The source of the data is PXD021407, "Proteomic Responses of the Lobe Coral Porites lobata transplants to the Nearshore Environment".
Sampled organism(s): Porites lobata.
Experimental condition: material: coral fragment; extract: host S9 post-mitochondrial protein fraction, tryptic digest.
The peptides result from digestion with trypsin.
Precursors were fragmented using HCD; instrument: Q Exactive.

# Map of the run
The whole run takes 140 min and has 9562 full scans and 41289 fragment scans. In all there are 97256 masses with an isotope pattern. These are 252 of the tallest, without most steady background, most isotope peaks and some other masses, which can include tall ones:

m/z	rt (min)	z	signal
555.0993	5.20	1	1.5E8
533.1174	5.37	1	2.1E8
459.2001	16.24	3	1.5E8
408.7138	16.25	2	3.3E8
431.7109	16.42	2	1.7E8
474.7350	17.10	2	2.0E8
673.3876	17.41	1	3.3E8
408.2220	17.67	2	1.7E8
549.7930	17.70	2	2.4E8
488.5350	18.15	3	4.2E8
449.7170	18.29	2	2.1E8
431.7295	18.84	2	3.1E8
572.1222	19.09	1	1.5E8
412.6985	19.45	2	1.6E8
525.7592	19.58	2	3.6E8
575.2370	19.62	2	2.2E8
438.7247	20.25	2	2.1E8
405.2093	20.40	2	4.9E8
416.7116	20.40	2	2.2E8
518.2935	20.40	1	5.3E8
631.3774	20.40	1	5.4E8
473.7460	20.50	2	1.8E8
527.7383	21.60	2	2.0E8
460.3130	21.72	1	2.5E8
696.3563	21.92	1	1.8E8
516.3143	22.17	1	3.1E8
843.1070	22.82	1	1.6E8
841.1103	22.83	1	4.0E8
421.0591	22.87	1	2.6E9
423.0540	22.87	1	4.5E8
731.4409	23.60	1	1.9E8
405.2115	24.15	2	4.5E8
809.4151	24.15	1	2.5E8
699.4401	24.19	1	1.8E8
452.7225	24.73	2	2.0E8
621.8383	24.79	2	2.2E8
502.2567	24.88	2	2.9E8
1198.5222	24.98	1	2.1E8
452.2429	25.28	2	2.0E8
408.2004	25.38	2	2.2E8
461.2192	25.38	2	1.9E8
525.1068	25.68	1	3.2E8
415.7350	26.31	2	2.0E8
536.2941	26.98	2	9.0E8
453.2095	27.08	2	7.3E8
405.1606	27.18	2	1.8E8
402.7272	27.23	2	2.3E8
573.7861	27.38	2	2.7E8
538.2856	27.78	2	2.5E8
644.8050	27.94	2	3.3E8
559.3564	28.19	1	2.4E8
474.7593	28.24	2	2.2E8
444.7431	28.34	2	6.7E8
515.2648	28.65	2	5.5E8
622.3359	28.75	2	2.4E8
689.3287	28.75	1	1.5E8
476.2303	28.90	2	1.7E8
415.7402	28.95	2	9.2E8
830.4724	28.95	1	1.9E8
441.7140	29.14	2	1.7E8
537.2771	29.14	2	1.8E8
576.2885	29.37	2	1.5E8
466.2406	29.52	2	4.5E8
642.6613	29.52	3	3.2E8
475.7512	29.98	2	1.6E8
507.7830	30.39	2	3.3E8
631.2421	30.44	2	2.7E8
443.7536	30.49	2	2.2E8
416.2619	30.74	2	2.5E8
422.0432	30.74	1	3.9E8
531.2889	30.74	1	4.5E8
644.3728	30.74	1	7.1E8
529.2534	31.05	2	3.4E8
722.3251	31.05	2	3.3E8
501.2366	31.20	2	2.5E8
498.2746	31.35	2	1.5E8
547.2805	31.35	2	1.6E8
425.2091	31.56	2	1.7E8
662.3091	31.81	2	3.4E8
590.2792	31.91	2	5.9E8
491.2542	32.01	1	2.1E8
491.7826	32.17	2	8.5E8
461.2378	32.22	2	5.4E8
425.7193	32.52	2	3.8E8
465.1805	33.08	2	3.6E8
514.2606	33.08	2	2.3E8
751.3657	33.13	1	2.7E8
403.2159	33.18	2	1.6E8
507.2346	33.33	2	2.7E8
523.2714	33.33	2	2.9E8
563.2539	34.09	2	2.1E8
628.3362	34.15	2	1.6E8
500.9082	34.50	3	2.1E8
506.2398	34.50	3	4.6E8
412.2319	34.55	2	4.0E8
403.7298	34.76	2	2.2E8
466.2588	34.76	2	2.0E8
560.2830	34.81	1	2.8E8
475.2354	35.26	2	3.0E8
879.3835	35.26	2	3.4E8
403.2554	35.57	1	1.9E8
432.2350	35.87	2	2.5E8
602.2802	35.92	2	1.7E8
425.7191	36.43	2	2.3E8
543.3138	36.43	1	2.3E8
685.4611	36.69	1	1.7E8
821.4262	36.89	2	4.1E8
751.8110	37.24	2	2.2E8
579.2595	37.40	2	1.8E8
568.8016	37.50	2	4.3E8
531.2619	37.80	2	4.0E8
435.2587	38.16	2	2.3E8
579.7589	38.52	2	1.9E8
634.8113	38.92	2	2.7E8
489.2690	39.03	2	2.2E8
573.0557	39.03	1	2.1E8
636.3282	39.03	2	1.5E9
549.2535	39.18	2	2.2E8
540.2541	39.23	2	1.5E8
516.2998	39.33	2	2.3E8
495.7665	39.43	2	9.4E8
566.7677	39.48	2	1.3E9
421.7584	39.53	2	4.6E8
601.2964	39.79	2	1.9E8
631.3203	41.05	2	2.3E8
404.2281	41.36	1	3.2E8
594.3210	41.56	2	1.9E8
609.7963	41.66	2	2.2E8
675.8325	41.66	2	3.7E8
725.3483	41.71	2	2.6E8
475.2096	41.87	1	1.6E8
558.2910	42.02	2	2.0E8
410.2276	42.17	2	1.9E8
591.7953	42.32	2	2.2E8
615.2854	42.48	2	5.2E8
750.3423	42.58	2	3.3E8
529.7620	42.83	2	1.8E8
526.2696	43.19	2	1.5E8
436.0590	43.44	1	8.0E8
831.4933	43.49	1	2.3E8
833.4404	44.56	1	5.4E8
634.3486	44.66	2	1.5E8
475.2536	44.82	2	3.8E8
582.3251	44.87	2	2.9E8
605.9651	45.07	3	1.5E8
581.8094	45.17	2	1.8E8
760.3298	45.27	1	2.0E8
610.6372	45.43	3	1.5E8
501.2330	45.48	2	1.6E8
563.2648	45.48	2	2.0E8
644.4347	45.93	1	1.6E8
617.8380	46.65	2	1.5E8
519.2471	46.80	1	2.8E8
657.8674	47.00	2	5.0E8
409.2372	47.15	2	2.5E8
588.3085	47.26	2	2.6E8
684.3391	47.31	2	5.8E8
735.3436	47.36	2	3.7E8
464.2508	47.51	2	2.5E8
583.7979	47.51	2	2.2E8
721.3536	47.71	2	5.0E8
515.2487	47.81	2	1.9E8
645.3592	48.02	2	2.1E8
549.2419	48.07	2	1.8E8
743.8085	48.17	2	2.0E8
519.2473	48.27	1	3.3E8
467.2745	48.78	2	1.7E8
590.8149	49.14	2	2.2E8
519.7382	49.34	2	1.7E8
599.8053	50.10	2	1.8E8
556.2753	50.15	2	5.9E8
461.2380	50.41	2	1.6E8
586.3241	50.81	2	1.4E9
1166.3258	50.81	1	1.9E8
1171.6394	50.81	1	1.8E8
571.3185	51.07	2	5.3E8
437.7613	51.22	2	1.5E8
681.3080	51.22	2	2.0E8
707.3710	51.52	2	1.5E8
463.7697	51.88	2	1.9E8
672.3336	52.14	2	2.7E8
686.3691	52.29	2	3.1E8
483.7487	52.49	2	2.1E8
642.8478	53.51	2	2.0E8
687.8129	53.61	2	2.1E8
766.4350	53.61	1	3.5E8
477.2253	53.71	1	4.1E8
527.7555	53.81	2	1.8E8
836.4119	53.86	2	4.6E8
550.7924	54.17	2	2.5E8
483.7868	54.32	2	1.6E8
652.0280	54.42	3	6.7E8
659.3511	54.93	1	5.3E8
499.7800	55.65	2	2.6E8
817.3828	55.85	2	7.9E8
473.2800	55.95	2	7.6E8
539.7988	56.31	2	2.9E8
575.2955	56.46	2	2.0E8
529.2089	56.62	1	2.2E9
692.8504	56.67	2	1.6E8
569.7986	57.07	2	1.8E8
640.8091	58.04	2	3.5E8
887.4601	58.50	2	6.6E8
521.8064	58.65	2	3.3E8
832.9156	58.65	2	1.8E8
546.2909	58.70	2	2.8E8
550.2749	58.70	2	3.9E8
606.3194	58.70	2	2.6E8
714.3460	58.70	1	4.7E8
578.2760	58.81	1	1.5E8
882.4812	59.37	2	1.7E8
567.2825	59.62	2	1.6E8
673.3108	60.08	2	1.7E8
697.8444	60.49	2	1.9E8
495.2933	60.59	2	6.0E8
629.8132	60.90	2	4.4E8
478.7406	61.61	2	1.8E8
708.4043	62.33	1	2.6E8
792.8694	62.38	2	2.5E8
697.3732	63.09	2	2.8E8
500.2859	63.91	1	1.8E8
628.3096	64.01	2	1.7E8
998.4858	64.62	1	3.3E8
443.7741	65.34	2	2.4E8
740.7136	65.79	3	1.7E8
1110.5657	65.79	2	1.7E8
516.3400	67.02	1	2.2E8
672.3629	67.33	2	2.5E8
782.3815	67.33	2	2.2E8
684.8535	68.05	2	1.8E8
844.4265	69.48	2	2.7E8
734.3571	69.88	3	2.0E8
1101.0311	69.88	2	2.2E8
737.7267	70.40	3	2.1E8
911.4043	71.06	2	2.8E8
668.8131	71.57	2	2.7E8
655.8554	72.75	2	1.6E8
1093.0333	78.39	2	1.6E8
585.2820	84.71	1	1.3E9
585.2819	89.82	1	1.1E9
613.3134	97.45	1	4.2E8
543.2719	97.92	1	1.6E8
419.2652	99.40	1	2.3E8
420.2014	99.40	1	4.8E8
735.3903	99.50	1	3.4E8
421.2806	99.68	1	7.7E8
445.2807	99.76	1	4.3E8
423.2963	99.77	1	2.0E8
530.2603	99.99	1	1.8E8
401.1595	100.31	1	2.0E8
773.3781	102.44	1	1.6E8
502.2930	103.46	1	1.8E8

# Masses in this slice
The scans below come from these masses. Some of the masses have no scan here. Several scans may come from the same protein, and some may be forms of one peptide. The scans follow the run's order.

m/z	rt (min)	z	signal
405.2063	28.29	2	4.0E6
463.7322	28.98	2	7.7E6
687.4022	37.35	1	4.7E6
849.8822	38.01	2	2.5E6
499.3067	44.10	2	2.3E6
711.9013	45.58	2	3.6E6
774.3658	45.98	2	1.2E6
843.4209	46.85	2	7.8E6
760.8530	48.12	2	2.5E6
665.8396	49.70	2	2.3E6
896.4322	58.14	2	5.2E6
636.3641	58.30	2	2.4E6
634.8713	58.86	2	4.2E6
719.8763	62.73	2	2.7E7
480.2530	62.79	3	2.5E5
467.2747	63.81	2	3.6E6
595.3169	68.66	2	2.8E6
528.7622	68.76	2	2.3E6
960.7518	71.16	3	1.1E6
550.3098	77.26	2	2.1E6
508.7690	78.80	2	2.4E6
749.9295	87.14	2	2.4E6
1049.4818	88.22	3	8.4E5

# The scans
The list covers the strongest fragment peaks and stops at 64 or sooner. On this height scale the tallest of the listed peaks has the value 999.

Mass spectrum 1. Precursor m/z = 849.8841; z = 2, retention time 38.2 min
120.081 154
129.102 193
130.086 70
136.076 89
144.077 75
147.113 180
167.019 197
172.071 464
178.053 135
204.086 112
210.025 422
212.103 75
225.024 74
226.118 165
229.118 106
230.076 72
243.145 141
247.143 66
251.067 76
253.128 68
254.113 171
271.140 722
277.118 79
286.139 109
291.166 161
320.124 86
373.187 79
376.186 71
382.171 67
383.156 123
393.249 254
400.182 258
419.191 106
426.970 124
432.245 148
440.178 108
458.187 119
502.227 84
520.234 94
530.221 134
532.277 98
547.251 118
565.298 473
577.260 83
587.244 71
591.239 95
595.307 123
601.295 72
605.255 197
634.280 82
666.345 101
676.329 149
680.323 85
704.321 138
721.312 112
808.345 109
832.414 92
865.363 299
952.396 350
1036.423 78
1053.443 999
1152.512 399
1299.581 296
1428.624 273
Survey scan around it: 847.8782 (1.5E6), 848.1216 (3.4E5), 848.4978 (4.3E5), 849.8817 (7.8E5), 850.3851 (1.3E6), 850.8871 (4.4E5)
Labelled peaks: 147.113 is y1 +K, 291.166 is y3 +SG, 520.234 is y5 +ND, 634.280 is y6 +N, 721.312 is y7 +S, 808.345 is y8 +S, 865.363 is y9 +G, 952.396 is y10 +S, 1053.443 is y11 +T, 1152.512 is y12 +V, 1299.581 is y13 +F, 1428.624 is y14 +E, 172.071 is b2 +NG, 271.140 is b3 +V, 400.182 is b4 +E, 547.251 is b5 +F, 129.102 is y1-H2O, 130.086 is y1-NH3, 502.227 is y5-H2O, 1036.423 is y11-NH3, 253.128 is b3-H2O, 254.113 is b3-NH3, 382.171 is b4-H2O, 383.156 is b4-NH3, 530.221 is b5-NH3, 144.077 is a2, 243.145 is a3, 229.118 is int VE, 230.076 is int ND, 247.143 is int FV, 277.118 is int EF, 286.139 is int GVE, 376.186 is int VEF, 120.081 is imm. F
Rank 1: NGVEFVTSGSSNNDSGK [0.99]
Source protein: Voltage-dependent anion-selective channel (PLOB_00024773, A0ABN8MSK2)

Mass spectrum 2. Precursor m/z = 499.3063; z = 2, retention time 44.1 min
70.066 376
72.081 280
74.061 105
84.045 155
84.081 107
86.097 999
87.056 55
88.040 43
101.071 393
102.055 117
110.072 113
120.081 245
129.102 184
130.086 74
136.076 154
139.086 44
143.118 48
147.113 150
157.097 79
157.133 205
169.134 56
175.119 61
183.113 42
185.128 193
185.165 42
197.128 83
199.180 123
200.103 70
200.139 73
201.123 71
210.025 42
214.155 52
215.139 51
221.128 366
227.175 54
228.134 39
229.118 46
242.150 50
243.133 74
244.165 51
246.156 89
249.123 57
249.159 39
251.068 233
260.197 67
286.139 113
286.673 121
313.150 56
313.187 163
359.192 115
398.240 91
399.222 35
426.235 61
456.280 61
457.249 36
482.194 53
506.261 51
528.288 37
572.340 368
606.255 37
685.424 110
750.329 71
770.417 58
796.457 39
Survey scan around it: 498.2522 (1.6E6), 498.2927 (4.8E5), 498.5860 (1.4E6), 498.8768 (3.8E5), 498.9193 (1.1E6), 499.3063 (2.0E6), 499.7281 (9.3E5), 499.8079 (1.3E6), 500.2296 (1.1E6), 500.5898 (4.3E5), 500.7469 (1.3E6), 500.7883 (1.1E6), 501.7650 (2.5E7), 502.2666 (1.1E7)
Labelled peaks: 147.113 is y1 +K, 260.197 is y2 +L, 572.340 is y5 +PSQ, 286.673 is y5(2+), 685.424 is y6 +L, 185.128 is b2 +LA, 313.187 is b3 +Q, 129.102 is y1-H2O, 130.086 is y1-NH3, 796.457 is y7-NH3, 398.240 is y7-H2O(2+), 157.133 is a2, 313.150 is int PSQ, 426.235 is int QLPS, 70.066 is imm. P, 84.045 is imm. Q-NH3, 84.081 is imm. K-NH3, 86.097 is imm. L/I, 101.071 is imm. Q
Rank 1: LAQLPSQLK [0.70]
Source protein: ADAM10 endopeptidase (PLOB_00010781, A0ABN8QZG0), if the peptide is right

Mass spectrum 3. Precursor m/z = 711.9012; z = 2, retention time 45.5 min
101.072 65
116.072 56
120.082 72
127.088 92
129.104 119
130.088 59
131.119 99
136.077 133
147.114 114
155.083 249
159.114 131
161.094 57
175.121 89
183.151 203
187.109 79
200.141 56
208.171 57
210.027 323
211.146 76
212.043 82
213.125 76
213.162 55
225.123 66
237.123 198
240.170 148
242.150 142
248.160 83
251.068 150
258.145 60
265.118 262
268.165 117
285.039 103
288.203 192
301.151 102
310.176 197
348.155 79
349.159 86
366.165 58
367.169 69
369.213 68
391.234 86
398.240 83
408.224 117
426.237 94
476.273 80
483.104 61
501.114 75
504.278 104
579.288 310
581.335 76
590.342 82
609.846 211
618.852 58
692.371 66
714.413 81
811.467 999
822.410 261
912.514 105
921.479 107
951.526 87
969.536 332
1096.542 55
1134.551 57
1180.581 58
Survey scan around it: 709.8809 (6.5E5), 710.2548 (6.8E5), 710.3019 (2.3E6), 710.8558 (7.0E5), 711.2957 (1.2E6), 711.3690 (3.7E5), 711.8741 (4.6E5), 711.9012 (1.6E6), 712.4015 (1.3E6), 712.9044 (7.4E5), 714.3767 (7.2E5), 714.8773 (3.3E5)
Labelled peaks: 147.114 is y1 +K, 504.278 is y4 +TQQ, 714.413 is y6 +PI, 811.467 is y7 +P, 912.514 is y8 +T, 969.536 is y9 +G, 590.342 is y11(2+) +PI, 618.852 is y12(2+) +G, 187.109 is b2 +SV, 129.104 is y1-H2O, 130.088 is y1-NH3, 258.145 is y2-NH3, 951.526 is y9-H2O, 476.273 is y9-H2O(2+), 581.335 is y11-H2O(2+), 609.846 is y12-H2O(2+), 159.114 is a2, 268.165 is int GPI, 369.213 is int PIGT, 101.072 is imm. Q
Rank 1: SVGPIGTPPITQQK [0.99]
Source protein: Chitin-binding type-4 domain-containing protein (PLOB_00045826, A0ABN8N3R8)

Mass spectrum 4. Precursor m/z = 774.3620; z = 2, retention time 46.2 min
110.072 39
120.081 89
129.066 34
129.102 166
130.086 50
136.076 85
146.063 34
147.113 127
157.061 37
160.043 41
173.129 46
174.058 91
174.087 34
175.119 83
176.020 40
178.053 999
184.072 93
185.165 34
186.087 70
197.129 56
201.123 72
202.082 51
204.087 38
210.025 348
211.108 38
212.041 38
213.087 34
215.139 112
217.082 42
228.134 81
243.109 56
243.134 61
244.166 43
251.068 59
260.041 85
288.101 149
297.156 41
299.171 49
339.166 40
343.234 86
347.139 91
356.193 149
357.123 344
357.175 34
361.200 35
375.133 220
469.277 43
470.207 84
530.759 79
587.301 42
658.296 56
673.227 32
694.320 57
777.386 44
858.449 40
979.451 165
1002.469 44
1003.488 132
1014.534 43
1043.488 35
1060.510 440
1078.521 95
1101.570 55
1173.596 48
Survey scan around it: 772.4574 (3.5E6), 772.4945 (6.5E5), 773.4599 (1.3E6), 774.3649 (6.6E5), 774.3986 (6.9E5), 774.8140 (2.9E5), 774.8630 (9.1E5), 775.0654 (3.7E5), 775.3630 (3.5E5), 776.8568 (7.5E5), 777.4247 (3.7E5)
Labelled peaks: 147.113 is y1 +K, 777.386 is y6, 1003.488 is y8 +PE, 1060.510 is y9 +G, 530.759 is y9(2+), 1173.596 is y10 +I, 587.301 is y10(2+), 174.058 is b1 +[Acetyl]-M, 288.101 is b2 +N, 375.133 is b3 +S, 129.102 is y1-H2O, 130.086 is y1-NH3, 1043.488 is y9-NH3, 357.123 is b3-H2O, 470.207 is b4-H2O, 146.063 is a1, 347.139 is a3
Rank 1: [Acetyl]-MNSIGPEC[Carbamidomethyl]NDLKK [0.99]
Source protein: TP53-regulated inhibitor of apoptosis 1 (PLOB_00009232, A0ABN8QQZ8)

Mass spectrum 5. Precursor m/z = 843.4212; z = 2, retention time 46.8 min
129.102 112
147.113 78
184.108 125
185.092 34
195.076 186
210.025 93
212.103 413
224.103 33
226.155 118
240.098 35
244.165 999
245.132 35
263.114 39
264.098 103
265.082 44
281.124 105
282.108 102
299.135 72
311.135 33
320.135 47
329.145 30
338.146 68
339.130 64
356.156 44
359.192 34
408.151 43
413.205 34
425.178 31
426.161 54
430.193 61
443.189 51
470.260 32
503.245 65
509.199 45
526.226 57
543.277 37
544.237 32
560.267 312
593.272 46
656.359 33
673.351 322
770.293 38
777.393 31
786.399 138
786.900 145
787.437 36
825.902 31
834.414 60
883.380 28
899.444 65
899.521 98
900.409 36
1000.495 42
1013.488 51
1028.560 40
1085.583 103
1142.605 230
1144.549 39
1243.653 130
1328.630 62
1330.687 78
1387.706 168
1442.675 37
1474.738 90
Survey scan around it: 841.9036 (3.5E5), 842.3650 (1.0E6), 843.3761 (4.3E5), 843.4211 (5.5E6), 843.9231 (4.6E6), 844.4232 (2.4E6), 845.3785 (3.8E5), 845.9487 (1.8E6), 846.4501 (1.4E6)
Labelled peaks: 147.113 is y1 +K, 244.165 is y2 +P, 359.192 is y3 +D, 503.245 is y5 +GS, 560.267 is y6 +G, 673.351 is y7 +L, 899.521 is y9 +LI, 1028.560 is y10 +E, 1085.583 is y11 +G, 1142.605 is y12 +G, 1243.653 is y13 +T, 1330.687 is y14 +S, 1387.706 is y15 +G, 1474.738 is y16 +S, 786.399 is y17(2+) +P, 212.103 is b2 +NP, 299.135 is b3 +S, 356.156 is b4 +G, 443.189 is b5 +S, 544.237 is b6 +T, 900.409 is b10, 1013.488 is b11 +I, 1442.675 is b16, 129.102 is y1-H2O, 226.155 is y2-H2O, 777.393 is y17-H2O(2+), 195.076 is b2-NH3, 281.124 is b3-H2O, 282.108 is b3-NH3, 338.146 is b4-H2O, 339.130 is b4-NH3, 425.178 is b5-H2O, 426.161 is b5-NH3, 526.226 is b6-H2O, 770.293 is b9-NH3, 883.380 is b10-NH3, 184.108 is a2, 834.414 is precursor-H2O(2+), 185.092 is int PS, 329.145 is int PSGS, 430.193 is int PSGST, 786.900 is y17(2+) isotope
Rank 1: NPSGSTGGELILGGSDPK [0.99]
Source protein: Peptidase A1 domain-containing protein (PLOB_00036041, A0ABN8P3T6)

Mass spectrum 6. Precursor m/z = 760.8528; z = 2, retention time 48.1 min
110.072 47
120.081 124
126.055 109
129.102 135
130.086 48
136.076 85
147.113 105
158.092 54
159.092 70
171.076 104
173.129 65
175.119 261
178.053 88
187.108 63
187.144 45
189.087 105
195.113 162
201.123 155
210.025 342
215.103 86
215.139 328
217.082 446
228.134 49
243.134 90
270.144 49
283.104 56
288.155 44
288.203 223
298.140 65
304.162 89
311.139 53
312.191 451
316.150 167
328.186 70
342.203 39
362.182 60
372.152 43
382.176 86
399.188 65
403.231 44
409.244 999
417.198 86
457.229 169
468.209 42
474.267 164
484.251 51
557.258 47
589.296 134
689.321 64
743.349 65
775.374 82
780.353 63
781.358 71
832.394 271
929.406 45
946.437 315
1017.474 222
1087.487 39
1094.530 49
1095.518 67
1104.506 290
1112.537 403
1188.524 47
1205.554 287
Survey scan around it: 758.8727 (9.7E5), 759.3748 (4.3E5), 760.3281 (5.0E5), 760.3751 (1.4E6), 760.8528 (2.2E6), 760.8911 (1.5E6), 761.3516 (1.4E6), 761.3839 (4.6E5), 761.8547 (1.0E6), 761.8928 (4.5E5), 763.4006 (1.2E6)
Labelled peaks: 175.119 is y1 +R, 304.162 is y2 +E, 403.231 is y3 +V, 474.267 is y4 +A, 589.296 is y5 +D, 775.374 is y6 +W, 832.394 is y7 +G, 946.437 is y8 +N, 1017.474 is y9 +A, 1104.506 is y10 +S, 1205.554 is y11 +T, 217.082 is b2 +TD, 316.150 is b3 +V, 417.198 is b4 +T, 158.092 is y1-NH3, 929.406 is y8-NH3, 1087.487 is y10-NH3, 1188.524 is y11-NH3, 298.140 is b3-H2O, 399.188 is b4-H2O, 557.258 is b6-H2O, 189.087 is a2, 288.155 is a3, 159.092 is imm. W
Rank 1: TDVTSANGWDAVER [0.99]
Source protein: Fe2OG dioxygenase domain-containing protein (PLOB_00025377, A0ABN8MSD6)

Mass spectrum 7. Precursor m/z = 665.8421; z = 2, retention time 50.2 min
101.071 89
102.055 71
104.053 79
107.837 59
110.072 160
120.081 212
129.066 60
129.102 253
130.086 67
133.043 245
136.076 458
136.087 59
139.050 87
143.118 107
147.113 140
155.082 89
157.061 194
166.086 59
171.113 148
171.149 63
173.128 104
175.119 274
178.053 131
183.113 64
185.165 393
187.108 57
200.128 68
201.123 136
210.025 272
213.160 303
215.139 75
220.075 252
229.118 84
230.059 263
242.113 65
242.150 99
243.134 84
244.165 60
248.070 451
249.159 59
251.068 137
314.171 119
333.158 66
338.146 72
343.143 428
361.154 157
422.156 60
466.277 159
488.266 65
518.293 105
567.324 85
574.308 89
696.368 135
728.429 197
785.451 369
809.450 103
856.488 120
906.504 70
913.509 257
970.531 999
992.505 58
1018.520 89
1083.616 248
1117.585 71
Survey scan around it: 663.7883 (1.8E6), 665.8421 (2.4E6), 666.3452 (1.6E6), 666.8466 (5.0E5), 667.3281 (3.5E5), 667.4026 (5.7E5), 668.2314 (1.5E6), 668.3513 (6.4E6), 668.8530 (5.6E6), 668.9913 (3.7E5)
Labelled peaks: 175.119 is y1 +R, 518.293 is y4 +TLE, 728.429 is y6 +PI, 785.451 is y7 +G, 856.488 is y8 +A, 913.509 is y9 +G, 970.531 is y10 +G, 1083.616 is y11 +I, 248.070 is b2 +C[Carbamidomethyl]S, 361.154 is b3 +I, 230.059 is b2-H2O, 343.143 is b3-H2O, 133.043 is a1, 220.075 is a2, 333.158 is a3, 101.071 is int GA-CO, 129.066 is int GA, 143.118 is int IG-CO, 155.082 is int GP, 171.113 is int IG, 173.128 is int SI-CO, 183.113 is int SI-H2O, 201.123 is int SI, 215.139 is int IT, 243.134 is int LE, 102.055 is imm. E
Rank 1: C[Carbamidomethyl]SIGGAGPITLER [0.99]
Source protein: Uncharacterized protein (PLOB_00008550, A0ABN8NBY5)

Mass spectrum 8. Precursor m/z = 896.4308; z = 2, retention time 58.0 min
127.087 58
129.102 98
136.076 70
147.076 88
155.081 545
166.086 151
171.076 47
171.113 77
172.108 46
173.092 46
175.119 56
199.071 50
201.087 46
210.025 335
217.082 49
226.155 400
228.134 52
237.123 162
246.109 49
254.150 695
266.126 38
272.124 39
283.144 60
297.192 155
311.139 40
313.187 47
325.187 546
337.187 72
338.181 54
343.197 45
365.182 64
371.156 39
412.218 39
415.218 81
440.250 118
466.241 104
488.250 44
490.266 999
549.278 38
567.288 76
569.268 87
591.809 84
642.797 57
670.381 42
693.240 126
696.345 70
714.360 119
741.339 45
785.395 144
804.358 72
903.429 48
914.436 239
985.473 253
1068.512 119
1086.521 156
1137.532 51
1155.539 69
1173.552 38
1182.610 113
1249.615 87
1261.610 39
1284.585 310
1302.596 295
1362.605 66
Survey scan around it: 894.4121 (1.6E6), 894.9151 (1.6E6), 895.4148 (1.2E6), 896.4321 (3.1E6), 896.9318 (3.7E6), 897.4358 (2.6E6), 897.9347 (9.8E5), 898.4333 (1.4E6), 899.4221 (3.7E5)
Labelled peaks: 166.086 is y1 +F, 237.123 is y2 +A, 490.266 is y5 +PGV, 338.181 is b3 +VTH, 466.241 is b4 +Q, 567.288 is b5 +T, 714.360 is b6 +F, 785.395 is b7 +A, 914.436 is b8 +E, 985.473 is b9 +A, 1086.521 is b10 +T, 1173.552 is b11 +S, 1302.596 is b12 +E, 549.278 is b5-H2O, 696.345 is b6-H2O, 1068.512 is b10-H2O, 1155.539 is b11-H2O, 1284.585 is b12-H2O, 642.797 is b12-H2O(2+), 127.087 is int PG-CO, 155.081 is int PG, 171.113 is int VA, 173.092 is int AT, 199.071 is int SE-H2O, 201.087 is int AE, 217.082 is int SE, 228.134 is int GVA, 254.150 is int PGV, 266.126 is int HQ, 272.124 is int AEA, 325.187 is int PGVA, 371.156 is int SEPG
Rank 1: VTHQTFAEATSEPGVAF [0.99]
Source protein: Peptidase A1 domain-containing protein (PLOB_00036041, A0ABN8P3T6)

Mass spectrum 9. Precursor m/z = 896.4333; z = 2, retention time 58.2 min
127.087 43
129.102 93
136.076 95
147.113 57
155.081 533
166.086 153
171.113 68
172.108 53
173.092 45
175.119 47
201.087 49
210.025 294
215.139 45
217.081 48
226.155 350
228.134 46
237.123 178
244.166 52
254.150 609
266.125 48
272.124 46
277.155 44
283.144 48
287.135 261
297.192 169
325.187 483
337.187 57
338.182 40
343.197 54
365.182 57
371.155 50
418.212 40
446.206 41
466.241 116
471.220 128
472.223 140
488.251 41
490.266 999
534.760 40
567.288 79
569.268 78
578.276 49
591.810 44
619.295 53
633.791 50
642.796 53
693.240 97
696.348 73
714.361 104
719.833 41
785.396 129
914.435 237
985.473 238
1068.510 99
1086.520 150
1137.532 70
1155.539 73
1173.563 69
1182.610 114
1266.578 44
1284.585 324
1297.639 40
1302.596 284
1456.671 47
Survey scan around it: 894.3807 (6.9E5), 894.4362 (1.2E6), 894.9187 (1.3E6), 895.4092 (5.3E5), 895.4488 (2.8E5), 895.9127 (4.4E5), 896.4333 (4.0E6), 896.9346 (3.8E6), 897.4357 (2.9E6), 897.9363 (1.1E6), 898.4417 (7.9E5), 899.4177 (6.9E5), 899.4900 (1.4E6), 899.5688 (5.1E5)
Same precursor as scan 8 and at about the same time. Shared peaks include scan 8's b8, b9, b10, b11, b12, y1, y2 and y5.
Labelled peaks: 166.086 is y1 +F, 237.123 is y2 +A, 490.266 is y5 +PGV, 338.182 is b3 +VTH, 466.241 is b4 +Q, 567.288 is b5 +T, 714.361 is b6 +F, 785.396 is b7 +A, 914.435 is b8 +E, 985.473 is b9 +A, 1086.520 is b10 +T, 1173.563 is b11 +S, 1302.596 is b12 +E, 1456.671 is b14 +PG, 696.348 is b6-H2O, 1068.510 is b10-H2O, 534.760 is b10-H2O(2+), 1155.539 is b11-H2O, 578.276 is b11-H2O(2+), 1284.585 is b12-H2O, 642.796 is b12-H2O(2+), 719.833 is b14-H2O(2+), 127.087 is int PG-CO, 155.081 is int PG, 171.113 is int VA, 173.092 is int AT, 201.087 is int AE, 217.081 is int SE, 228.134 is int GVA, 254.150 is int PGV, 266.125 is int HQ, 272.124 is int AEA, 325.187 is int PGVA, 371.155 is int SEPG
Rank 1: VTHQTFAEATSEPGVAF [0.99]
Source protein: Peptidase A1 domain-containing protein (PLOB_00036041, A0ABN8P3T6)

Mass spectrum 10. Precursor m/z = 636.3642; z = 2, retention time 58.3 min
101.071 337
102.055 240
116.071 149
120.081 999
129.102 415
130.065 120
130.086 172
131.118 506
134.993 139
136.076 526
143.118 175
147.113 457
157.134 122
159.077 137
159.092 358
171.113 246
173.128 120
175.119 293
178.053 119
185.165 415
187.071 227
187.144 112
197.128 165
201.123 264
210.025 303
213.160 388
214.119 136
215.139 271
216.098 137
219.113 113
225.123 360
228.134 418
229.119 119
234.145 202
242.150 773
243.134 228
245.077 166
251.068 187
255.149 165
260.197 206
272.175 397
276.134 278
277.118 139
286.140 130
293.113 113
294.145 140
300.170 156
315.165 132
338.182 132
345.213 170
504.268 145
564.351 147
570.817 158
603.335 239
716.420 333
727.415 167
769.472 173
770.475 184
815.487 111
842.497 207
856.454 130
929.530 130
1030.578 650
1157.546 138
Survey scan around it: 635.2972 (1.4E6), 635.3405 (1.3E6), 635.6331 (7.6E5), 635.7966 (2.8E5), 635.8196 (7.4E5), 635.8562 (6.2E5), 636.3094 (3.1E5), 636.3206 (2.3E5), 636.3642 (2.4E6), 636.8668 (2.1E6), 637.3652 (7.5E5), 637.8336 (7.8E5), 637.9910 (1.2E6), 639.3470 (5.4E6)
Labelled peaks: 147.113 is y1 +K, 260.197 is y2 +L, 504.268 is y4 +DE, 603.335 is y5 +V, 716.420 is y6 +I, 815.487 is y7 +V, 929.530 is y8 +N, 1030.578 is y9 +T, 242.150 is b2 +IQ, 129.102 is y1-H2O, 130.086 is y1-NH3, 570.817 is y10-H2O(2+), 225.123 is b2-NH3, 315.165 is int TNV, 101.071 is imm. Q, 102.055 is imm. E
Rank 1: IQTNVIVDELK [0.99]
Source protein: hydroxymethylbilane synthase (PLOB_00014923, A0ABN8NGG9)

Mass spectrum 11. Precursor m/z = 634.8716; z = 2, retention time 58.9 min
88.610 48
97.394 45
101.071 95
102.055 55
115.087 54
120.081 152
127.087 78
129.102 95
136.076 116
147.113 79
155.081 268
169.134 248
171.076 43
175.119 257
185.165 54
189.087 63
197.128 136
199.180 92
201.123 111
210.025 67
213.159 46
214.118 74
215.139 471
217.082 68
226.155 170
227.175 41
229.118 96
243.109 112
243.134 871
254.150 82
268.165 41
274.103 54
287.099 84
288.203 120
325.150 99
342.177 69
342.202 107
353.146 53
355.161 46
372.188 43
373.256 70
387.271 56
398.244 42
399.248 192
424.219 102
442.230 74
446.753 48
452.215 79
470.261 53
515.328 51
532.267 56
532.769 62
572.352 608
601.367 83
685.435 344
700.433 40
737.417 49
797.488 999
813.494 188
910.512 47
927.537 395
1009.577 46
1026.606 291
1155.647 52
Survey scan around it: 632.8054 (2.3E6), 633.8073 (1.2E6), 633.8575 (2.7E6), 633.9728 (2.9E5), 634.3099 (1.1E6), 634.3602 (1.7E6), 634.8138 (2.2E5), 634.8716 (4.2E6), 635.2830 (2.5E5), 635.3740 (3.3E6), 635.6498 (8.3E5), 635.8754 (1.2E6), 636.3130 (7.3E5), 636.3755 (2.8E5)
Labelled peaks: 175.119 is y1 +R, 288.203 is y2 +L, 387.271 is y3 +V, 515.328 is y4 +Q, 572.352 is y5 +G, 685.435 is y6 +L, 813.494 is y7 +Q, 927.537 is y8 +N, 1026.606 is y9 +V, 1155.647 is y10 +E, 243.134 is b2 +IE, 342.202 is b3 +V, 910.512 is y8-NH3, 1009.577 is y9-NH3, 215.139 is a2, 185.165 is int VL-CO, 201.123 is int EV-CO, 213.159 is int VL, 214.118 is int VN, 229.118 is int EV, 243.109 is int NQ, 342.177 is int VNQ, 101.071 is imm. Q, 102.055 is imm. E
Rank 1: IEVNQLGQVLR [0.99]
Source protein: EF-hand domain-containing protein (PLOB_00042847, A0ABN8N5X1)
Probably mixed in: TDGPVPVIDVVR (2+, m/z 633.86): 217.082 is b2, 274.103 is b3, 373.256 is y3, 601.367 is y5, 700.433 is y6, 797.488 is y7

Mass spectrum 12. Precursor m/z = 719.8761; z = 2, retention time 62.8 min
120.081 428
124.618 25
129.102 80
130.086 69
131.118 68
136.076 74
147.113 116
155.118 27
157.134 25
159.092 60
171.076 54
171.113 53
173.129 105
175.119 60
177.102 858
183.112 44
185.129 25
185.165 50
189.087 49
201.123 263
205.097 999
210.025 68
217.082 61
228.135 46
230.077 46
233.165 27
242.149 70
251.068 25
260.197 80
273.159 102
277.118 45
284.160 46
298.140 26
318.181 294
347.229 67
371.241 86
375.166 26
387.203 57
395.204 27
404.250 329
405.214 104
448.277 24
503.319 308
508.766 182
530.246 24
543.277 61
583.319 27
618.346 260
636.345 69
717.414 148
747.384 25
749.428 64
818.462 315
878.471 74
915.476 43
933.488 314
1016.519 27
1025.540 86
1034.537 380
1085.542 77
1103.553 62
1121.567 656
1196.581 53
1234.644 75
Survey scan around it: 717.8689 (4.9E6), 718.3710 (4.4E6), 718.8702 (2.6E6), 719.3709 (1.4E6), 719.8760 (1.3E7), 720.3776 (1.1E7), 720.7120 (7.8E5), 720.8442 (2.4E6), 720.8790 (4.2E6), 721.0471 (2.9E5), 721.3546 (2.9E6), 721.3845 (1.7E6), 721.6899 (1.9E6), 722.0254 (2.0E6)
Labelled peaks: 147.113 is y1 +K, 260.197 is y2 +L, 347.229 is y3 +S, 404.250 is y4 +G, 503.319 is y5 +V, 618.346 is y6 +D, 717.414 is y7 +V, 818.462 is y8 +T, 933.488 is y9 +D, 1034.537 is y10 +T, 1121.567 is y11 +S, 1234.644 is y12 +L, 205.097 is b2 +GF, 318.181 is b3 +L, 405.214 is b4 +S, 129.102 is y1-H2O, 130.086 is y1-NH3, 915.476 is y9-H2O, 1016.519 is y10-H2O, 508.766 is y10-H2O(2+), 1103.553 is y11-H2O, 387.203 is b4-H2O, 177.102 is a2, 171.076 is int ST-H2O, 173.129 is int LS-CO, 183.112 is int LS-H2O, 189.087 is int ST, 201.123 is int LS, 217.082 is int TD, 120.081 is imm. F
Rank 1: GFLSTDTVDVGSLK [0.99]
Source protein: Peptidase A1 domain-containing protein (PLOB_00036041, A0ABN8P3T6)

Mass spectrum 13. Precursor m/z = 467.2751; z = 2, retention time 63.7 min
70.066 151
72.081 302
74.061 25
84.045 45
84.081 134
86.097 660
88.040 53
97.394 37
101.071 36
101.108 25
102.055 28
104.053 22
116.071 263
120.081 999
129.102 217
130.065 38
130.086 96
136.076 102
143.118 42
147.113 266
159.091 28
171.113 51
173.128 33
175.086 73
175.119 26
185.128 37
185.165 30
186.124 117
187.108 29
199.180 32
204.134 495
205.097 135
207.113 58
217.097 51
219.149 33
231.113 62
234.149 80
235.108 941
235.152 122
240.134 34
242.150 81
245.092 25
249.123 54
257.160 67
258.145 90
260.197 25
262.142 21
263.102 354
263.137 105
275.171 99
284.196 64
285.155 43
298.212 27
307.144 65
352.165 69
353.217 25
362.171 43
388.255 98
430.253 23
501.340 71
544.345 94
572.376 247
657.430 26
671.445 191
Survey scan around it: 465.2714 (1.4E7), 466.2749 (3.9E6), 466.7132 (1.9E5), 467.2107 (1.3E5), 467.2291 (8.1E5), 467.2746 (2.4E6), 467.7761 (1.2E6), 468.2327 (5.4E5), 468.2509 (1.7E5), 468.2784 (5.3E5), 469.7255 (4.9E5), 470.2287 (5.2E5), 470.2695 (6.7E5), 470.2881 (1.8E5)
Labelled peaks: 147.113 is y1 +K, 275.171 is y2 +Q, 388.255 is y3 +L, 501.340 is y4 +L, 572.376 is y5 +A, 671.445 is y6 +V, 263.102 is b2 +DF, 362.171 is b3 +V, 129.102 is y1-H2O, 130.086 is y1-NH3, 257.160 is y2-H2O, 258.145 is y2-NH3, 245.092 is b2-H2O, 88.040 is a1, 235.108 is a2, 143.118 is int VA-CO, 171.113 is int VA, 185.128 is int AL, 242.150 is int LQ, 284.196 is int VAL, 298.212 is int ALL, 72.081 is imm. V, 84.045 is imm. Q-NH3, 84.081 is imm. K-NH3, 86.097 is imm. L/I, 101.071 is imm. Q, 101.108 is imm. K, 120.081 is imm. F
Rank 1: DFVALLQK [0.50] / DFVAILQK [0.50]
Source protein: GRAM domain-containing protein (PLOB_00014001, A0ABN8R1L7)

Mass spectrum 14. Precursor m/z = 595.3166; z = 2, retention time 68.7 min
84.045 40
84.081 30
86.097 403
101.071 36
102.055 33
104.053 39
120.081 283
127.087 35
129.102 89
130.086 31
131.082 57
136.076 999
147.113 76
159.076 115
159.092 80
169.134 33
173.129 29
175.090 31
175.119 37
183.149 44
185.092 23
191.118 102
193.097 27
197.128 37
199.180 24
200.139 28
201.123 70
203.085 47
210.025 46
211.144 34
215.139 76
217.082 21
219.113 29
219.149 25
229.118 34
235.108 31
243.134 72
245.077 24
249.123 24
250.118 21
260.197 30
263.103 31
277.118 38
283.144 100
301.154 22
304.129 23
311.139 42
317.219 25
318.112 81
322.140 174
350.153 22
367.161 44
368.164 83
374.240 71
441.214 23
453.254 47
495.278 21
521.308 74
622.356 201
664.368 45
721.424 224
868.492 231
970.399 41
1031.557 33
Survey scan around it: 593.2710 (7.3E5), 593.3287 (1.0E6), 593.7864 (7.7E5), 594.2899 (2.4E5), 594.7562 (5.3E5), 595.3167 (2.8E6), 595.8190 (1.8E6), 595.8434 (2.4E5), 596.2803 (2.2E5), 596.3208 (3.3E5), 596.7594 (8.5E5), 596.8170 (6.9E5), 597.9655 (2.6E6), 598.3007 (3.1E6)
Labelled peaks: 147.113 is y1 +K, 260.197 is y2 +L, 317.219 is y3 +G, 374.240 is y4 +G, 521.308 is y5 +F, 622.356 is y6 +T, 721.424 is y7 +V, 868.492 is y8 +F, 1031.557 is y9 +Y, 159.076 is b2 +TG, 322.140 is b3 +Y, 129.102 is y1-H2O, 130.086 is y1-NH3, 304.129 is b3-H2O, 131.082 is a2, 173.129 is int VT-CO, 201.123 is int VT, 249.123 is int TF, 283.144 is int YF-CO, 311.139 is int YF, 84.081 is imm. K-NH3, 86.097 is imm. L/I, 120.081 is imm. F, 136.076 is imm. Y
Rank 1: TGYFVTFGGLK [0.99]
Source protein: Uncharacterized protein (PLOB_00008550, A0ABN8NBY5)

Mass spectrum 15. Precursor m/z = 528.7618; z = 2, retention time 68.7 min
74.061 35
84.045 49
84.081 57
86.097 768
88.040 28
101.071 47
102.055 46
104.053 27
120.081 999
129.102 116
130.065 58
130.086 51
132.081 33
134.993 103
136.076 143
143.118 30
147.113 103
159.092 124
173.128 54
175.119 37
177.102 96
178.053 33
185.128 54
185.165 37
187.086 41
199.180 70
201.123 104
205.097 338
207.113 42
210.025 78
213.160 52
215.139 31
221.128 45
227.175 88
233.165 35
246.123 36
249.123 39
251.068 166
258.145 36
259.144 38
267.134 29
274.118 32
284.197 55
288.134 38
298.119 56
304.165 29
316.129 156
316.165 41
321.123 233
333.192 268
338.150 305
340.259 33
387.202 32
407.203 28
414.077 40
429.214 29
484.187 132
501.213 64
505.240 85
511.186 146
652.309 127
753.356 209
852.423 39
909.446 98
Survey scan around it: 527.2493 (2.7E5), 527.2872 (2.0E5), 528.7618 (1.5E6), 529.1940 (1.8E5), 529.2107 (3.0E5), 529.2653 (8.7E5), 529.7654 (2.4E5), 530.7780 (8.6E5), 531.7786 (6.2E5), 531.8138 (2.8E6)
Labelled peaks: 147.113 is y1 +K, 333.192 is y2 +W, 505.240 is y4 +GD, 652.309 is y5 +F, 753.356 is y6 +T, 852.423 is y7 +V, 909.446 is y8 +G, 205.097 is b2 +FG, 304.165 is b3 +V, 129.102 is y1-H2O, 130.086 is y1-NH3, 316.165 is y2-NH3, 187.086 is b2-H2O, 387.202 is b4-H2O, 177.102 is a2, 173.128 is int VT-CO, 201.123 is int VT, 221.128 is int TF-CO, 249.123 is int TF, 258.145 is int GVT, 74.061 is imm. T, 84.081 is imm. K-NH3, 88.040 is imm. D, 120.081 is imm. F, 159.092 is imm. W
Rank 1: FGVTFGDWK [0.99]
Source protein: Uncharacterized protein (PLOB_00008550, A0ABN8NBY5)

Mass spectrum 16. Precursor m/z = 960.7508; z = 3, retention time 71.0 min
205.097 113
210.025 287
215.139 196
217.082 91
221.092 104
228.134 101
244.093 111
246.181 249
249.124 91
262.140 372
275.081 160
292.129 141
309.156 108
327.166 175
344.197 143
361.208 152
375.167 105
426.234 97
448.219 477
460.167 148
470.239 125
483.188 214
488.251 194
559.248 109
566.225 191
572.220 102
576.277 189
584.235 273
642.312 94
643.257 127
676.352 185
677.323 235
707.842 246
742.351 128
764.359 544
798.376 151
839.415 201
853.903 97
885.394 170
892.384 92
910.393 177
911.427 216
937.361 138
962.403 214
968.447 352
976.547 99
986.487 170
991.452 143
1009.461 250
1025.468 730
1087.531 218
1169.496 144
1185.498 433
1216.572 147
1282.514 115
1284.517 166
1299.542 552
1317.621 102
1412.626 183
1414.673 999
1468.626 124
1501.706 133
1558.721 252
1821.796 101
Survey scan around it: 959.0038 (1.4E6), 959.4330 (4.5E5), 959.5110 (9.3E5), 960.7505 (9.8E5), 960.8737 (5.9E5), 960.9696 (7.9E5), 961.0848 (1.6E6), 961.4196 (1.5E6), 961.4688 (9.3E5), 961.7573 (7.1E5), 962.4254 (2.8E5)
Labelled peaks: 262.140 is y2 +DK, 448.219 is y3 +W, 576.277 is y4 +Q, 677.323 is y5 +T, 764.359 is y6 +S, 911.427 is y7 +F, 968.447 is y8 +G, 1025.468 is y9 +G, 1185.498 is y10 +C[Carbamidomethyl], 1299.542 is y11 +N, 1412.626 is y12 +L, 221.092 is b2 +YG, 483.188 is b4 +FD, 584.235 is b5 +T, 910.393 is b8 +PTQ, 1009.461 is b9 +V, 1468.626 is b13, 559.248 is y4-NH3, 1282.514 is y11-NH3, 566.225 is b5-H2O, 892.384 is b8-H2O, 991.452 is b9-H2O, 205.097 is int GF, 217.082 is int DT, 228.134 is int QV, 244.093 is int NE, 275.081 is int NC[Carbamidomethyl], 292.129 is int GFS, 309.156 is int PTQ-H2O, 327.166 is int PTQ, 426.234 is int PTQV, 460.167 is int TDNE, 642.312 is int PTQVTD
Rank 1: YGFDTPTQVTDNELNC[Carbamidomethyl]GGFSTQWDK [0.99]
Source protein: Chitin-binding type-4 domain-containing protein (PLOB_00045826, A0ABN8N3R8)

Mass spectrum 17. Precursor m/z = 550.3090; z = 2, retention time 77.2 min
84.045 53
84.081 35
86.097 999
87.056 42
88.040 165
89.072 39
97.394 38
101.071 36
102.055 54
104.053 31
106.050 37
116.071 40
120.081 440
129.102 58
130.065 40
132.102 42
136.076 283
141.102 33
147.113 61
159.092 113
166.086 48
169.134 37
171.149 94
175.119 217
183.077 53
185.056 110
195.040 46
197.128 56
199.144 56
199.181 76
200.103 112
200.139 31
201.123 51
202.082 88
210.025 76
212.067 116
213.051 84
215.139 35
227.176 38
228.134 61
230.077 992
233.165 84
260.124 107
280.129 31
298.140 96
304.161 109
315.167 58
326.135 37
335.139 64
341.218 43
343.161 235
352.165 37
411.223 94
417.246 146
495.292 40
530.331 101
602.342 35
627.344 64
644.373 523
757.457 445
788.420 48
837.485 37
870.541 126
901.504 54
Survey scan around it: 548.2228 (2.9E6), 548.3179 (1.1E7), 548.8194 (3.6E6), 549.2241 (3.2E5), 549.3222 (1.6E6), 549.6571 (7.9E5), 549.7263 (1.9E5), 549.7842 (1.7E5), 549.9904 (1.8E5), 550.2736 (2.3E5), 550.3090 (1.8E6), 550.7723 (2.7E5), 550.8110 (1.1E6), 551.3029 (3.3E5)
Labelled peaks: 175.119 is y1 +R, 304.161 is y2 +E, 417.246 is y3 +L, 530.331 is y4 +L, 644.373 is y5 +N, 757.457 is y6 +L, 870.541 is y7 +L, 230.077 is b2 +DN, 343.161 is b3 +L, 627.344 is y5-NH3, 212.067 is b2-H2O, 213.051 is b2-NH3, 326.135 is b3-NH3, 88.040 is a1, 202.082 is a2, 315.167 is a3, 199.181 is int LL-CO, 200.139 is int NL-CO, 227.176 is int LL, 228.134 is int NL, 341.218 is int NLL, 84.045 is imm. E-H2O, 86.097 is imm. L/I, 87.056 is imm. N, 102.055 is imm. E
Rank 1: DNLLNLLER [0.99]
Source protein: Uncharacterized protein (PLOB_00042959, A0ABN8MYN3)

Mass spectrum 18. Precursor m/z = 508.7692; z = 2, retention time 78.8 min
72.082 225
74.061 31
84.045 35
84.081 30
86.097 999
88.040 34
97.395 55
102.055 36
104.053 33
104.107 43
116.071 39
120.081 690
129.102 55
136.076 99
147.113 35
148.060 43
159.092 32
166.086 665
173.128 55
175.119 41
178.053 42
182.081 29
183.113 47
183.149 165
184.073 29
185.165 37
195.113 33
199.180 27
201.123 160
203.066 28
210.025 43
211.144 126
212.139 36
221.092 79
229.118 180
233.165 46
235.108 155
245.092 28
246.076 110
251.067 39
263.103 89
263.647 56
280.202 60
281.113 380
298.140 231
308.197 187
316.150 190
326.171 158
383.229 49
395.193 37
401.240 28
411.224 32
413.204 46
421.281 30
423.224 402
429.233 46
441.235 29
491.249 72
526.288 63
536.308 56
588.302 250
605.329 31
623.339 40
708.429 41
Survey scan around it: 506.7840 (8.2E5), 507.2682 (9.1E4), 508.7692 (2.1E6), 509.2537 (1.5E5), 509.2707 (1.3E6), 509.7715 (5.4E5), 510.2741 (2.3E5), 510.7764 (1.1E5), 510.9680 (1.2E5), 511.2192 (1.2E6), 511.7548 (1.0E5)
Labelled peaks: 166.086 is y1 +F, 281.113 is y2 +D, 491.249 is y4 +PI, 588.302 is y5 +P, 229.118 is b2 +ID, 316.150 is b3 +S, 429.233 is b4 +L, 526.288 is b5 +P, 623.339 is b6 +P, 263.103 is y2-H2O, 298.140 is b3-H2O, 411.224 is b4-H2O, 605.329 is b6-H2O, 201.123 is a2, 401.240 is a4, 183.149 is int LP-CO, 195.113 is int PP, 203.066 is int DS, 211.144 is int LP, 308.197 is int LPP, 326.171 is int PID, 413.204 is int DSLP, 421.281 is int LPPI, 423.224 is int PPID, 86.097 is imm. L/I, 88.040 is imm. D, 120.081 is imm. F
Rank 1: IDSLPPIDF [0.99]
Source protein: Peptidase A1 domain-containing protein (PLOB_00036041, A0ABN8P3T6)

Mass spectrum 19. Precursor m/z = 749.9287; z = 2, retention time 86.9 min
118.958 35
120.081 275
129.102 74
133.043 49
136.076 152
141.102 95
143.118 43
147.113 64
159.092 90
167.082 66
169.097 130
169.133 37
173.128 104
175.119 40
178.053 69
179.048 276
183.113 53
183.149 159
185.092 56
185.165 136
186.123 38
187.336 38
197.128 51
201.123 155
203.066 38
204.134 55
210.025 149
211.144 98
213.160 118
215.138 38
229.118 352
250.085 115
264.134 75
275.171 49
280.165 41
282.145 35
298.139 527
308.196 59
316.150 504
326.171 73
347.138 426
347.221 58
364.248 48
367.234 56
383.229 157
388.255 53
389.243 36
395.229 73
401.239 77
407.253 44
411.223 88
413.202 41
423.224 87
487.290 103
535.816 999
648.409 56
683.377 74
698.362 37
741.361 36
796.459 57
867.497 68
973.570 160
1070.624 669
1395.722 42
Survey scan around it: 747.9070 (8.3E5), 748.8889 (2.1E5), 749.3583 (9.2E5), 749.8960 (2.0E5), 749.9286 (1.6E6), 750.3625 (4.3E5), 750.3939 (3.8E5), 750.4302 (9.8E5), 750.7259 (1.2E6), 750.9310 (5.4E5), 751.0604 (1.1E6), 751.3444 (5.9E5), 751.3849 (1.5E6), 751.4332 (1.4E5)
Against scan 18, this peptide measures about 482.32 Da heavier. Shared peaks include that scan's b2 and b3. Shifted by that mass: that scan's y1 to 648.409 (y6 here), y4 to 973.570 (y9 here), y5 to 1070.624 (y10 here).
Labelled peaks: 147.113 is y1 +K, 204.134 is y2 +G, 275.171 is y3 +A, 388.255 is y4 +L, 648.409 is y6 +FI, 973.570 is y9 +PID, 487.290 is y9(2+), 1070.624 is y10 +P, 535.816 is y10(2+), 229.118 is b2 +ID, 316.150 is b3 +S, 129.102 is y1-H2O, 186.123 is y2-H2O, 298.139 is b3-H2O, 411.223 is b4-H2O, 201.123 is a2, 183.149 is int LP-CO, 203.066 is int DS, 211.144 is int LP, 308.196 is int LPP, 326.171 is int PID, 395.229 is int SLPP, 413.202 is int DSLP, 423.224 is int PPID, 683.377 is int PPIDFI, 120.081 is imm. F
Rank 1: IDSLPPIDFILAGK [0.99]
Source protein: Peptidase A1 domain-containing protein (PLOB_00036041, A0ABN8P3T6)

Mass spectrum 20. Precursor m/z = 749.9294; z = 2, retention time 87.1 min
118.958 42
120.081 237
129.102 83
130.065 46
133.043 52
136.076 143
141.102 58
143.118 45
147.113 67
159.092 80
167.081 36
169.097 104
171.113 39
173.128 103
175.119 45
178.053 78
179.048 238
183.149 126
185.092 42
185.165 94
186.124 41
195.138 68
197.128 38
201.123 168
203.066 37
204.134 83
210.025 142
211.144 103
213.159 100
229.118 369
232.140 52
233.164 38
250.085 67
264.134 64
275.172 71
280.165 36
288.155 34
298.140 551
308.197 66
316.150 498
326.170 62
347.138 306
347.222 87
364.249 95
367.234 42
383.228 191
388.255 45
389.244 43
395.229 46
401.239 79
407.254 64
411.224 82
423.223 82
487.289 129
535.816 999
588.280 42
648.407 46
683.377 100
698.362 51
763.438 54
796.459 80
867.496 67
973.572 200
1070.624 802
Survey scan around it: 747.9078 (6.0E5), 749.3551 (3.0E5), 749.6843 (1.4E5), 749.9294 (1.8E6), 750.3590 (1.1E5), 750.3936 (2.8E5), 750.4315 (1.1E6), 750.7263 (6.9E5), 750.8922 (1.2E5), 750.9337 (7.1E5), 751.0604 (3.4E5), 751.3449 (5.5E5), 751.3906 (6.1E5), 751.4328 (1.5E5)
Same precursor as scan 19 and at about the same time. The peaks in common include scan 19's y2, y3, y4, y6, y9, y9(2+), y10 and y10(2+).
Labelled peaks: 147.113 is y1 +K, 204.134 is y2 +G, 275.172 is y3 +A, 388.255 is y4 +L, 648.407 is y6 +FI, 763.438 is y7 +D, 973.572 is y9 +PI, 487.289 is y9(2+), 1070.624 is y10 +P, 535.816 is y10(2+), 229.118 is b2 +ID, 316.150 is b3 +S, 129.102 is y1-H2O, 186.124 is y2-H2O, 298.140 is b3-H2O, 411.224 is b4-H2O, 201.123 is a2, 288.155 is a3, 183.149 is int LP-CO, 203.066 is int DS, 211.144 is int LP, 308.197 is int LPP, 326.170 is int PID, 395.229 is int SLPP, 423.223 is int PPID, 683.377 is int PPIDFI, 120.081 is imm. F
Rank 1: IDSLPPIDFILAGK [0.99]
Source protein: Peptidase A1 domain-containing protein (PLOB_00036041, A0ABN8P3T6)

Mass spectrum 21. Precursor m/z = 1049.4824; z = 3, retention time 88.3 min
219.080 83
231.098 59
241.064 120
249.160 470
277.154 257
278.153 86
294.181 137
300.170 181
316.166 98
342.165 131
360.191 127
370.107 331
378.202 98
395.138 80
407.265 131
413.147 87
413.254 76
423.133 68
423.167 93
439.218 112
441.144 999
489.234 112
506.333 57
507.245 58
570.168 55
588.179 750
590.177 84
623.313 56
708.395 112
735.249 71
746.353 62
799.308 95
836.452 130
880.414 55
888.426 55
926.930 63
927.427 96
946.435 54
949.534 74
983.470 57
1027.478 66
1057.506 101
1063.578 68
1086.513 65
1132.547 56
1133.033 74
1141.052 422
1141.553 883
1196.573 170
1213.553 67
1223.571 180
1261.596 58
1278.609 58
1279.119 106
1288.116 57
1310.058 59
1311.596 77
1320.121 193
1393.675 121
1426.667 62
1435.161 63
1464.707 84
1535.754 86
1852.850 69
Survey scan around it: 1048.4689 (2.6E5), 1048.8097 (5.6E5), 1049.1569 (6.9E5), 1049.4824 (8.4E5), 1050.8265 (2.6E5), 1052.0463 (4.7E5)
Labelled peaks: none made
Rank 1: none found
Some peaks fit a peptide that may have been co-isolated: LYTEPSSTLHQEFADSEM[Oxidation]NLQSDVLFK (3+, m/z 1049.16): 277.154 is b2, 294.181 is y2, 378.202 is b3, 407.265 is y3, 506.333 is y4, 507.245 is b4, 708.395 is y6, 836.452 is y7, 949.534 is y8, 1063.578 is y9

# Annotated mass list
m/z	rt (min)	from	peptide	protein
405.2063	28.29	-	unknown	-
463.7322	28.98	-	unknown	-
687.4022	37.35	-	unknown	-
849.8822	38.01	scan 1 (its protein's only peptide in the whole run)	NGVEFVTSGSSNNDSGK	Voltage-dependent anion-selective channel (A0ABN8MSK2) (rests on one peptide)
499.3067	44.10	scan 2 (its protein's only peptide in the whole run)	LAQLPSQLK (uncertain)	ADAM10 endopeptidase (A0ABN8QZG0), if the peptide is right (rests on one peptide)
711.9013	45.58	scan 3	SVGPIGTPPITQQK	Chitin-binding type-4 domain-containing protein (A0ABN8N3R8)
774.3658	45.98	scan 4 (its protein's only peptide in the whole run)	[Acetyl]-MNSIGPEC[Carbamidomethyl]NDLKK	TP53-regulated inhibitor of apoptosis 1 (A0ABN8QQZ8) (rests on one peptide)
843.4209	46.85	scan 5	NPSGSTGGELILGGSDPK	Peptidase A1 domain-containing protein (A0ABN8P3T6)
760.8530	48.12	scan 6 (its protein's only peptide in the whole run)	TDVTSANGWDAVER	Fe2OG dioxygenase domain-containing protein (A0ABN8MSD6) (rests on one peptide)
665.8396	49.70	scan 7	C[Carbamidomethyl]SIGGAGPITLER	Uncharacterized protein (A0ABN8NBY5)
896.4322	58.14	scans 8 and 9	VTHQTFAEATSEPGVAF	Peptidase A1 domain-containing protein (A0ABN8P3T6)
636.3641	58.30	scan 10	IQTNVIVDELK	hydroxymethylbilane synthase (A0ABN8NGG9)
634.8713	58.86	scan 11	IEVNQLGQVLR	EF-hand domain-containing protein (A0ABN8N5X1)
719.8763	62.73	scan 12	GFLSTDTVDVGSLK	Peptidase A1 domain-containing protein (A0ABN8P3T6)
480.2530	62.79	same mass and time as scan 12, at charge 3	GFLSTDTVDVGSLK	Peptidase A1 domain-containing protein (A0ABN8P3T6)
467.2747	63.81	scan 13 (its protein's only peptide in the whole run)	DFVALLQK (I or L uncertain)	GRAM domain-containing protein (A0ABN8R1L7) (rests on one peptide)
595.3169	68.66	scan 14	TGYFVTFGGLK	Uncharacterized protein (A0ABN8NBY5)
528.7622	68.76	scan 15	FGVTFGDWK	Uncharacterized protein (A0ABN8NBY5)
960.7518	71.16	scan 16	YGFDTPTQVTDNELNC[Carbamidomethyl]GGFSTQWDK	Chitin-binding type-4 domain-containing protein (A0ABN8N3R8)
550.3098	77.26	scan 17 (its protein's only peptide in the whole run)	DNLLNLLER	Uncharacterized protein (A0ABN8MYN3) (rests on one peptide)
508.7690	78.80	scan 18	IDSLPPIDF	Peptidase A1 domain-containing protein (A0ABN8P3T6)
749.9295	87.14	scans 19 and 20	IDSLPPIDFILAGK	Peptidase A1 domain-containing protein (A0ABN8P3T6)
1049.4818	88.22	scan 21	unknown	-

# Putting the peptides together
- Scans 3 and 16: 2 peptides of Chitin-binding type-4 domain-containing protein (PLOB_00045826, A0ABN8N3R8). These scans cover residues 35-59 and 118-131 of its 275 residues.
- Scans 5, 8, 9, 12, 18, 19 and 20: 5 peptides of Peptidase A1 domain-containing protein (PLOB_00036041, A0ABN8P3T6). These scans cover residues 136-166, 212-229 and 307-320 of its 383 residues.
- Scans 7, 14 and 15: 3 peptides of Uncharacterized protein (PLOB_00008550, A0ABN8NBY5). These scans cover residues 130-140, 192-200 and 209-221 of its 293 residues.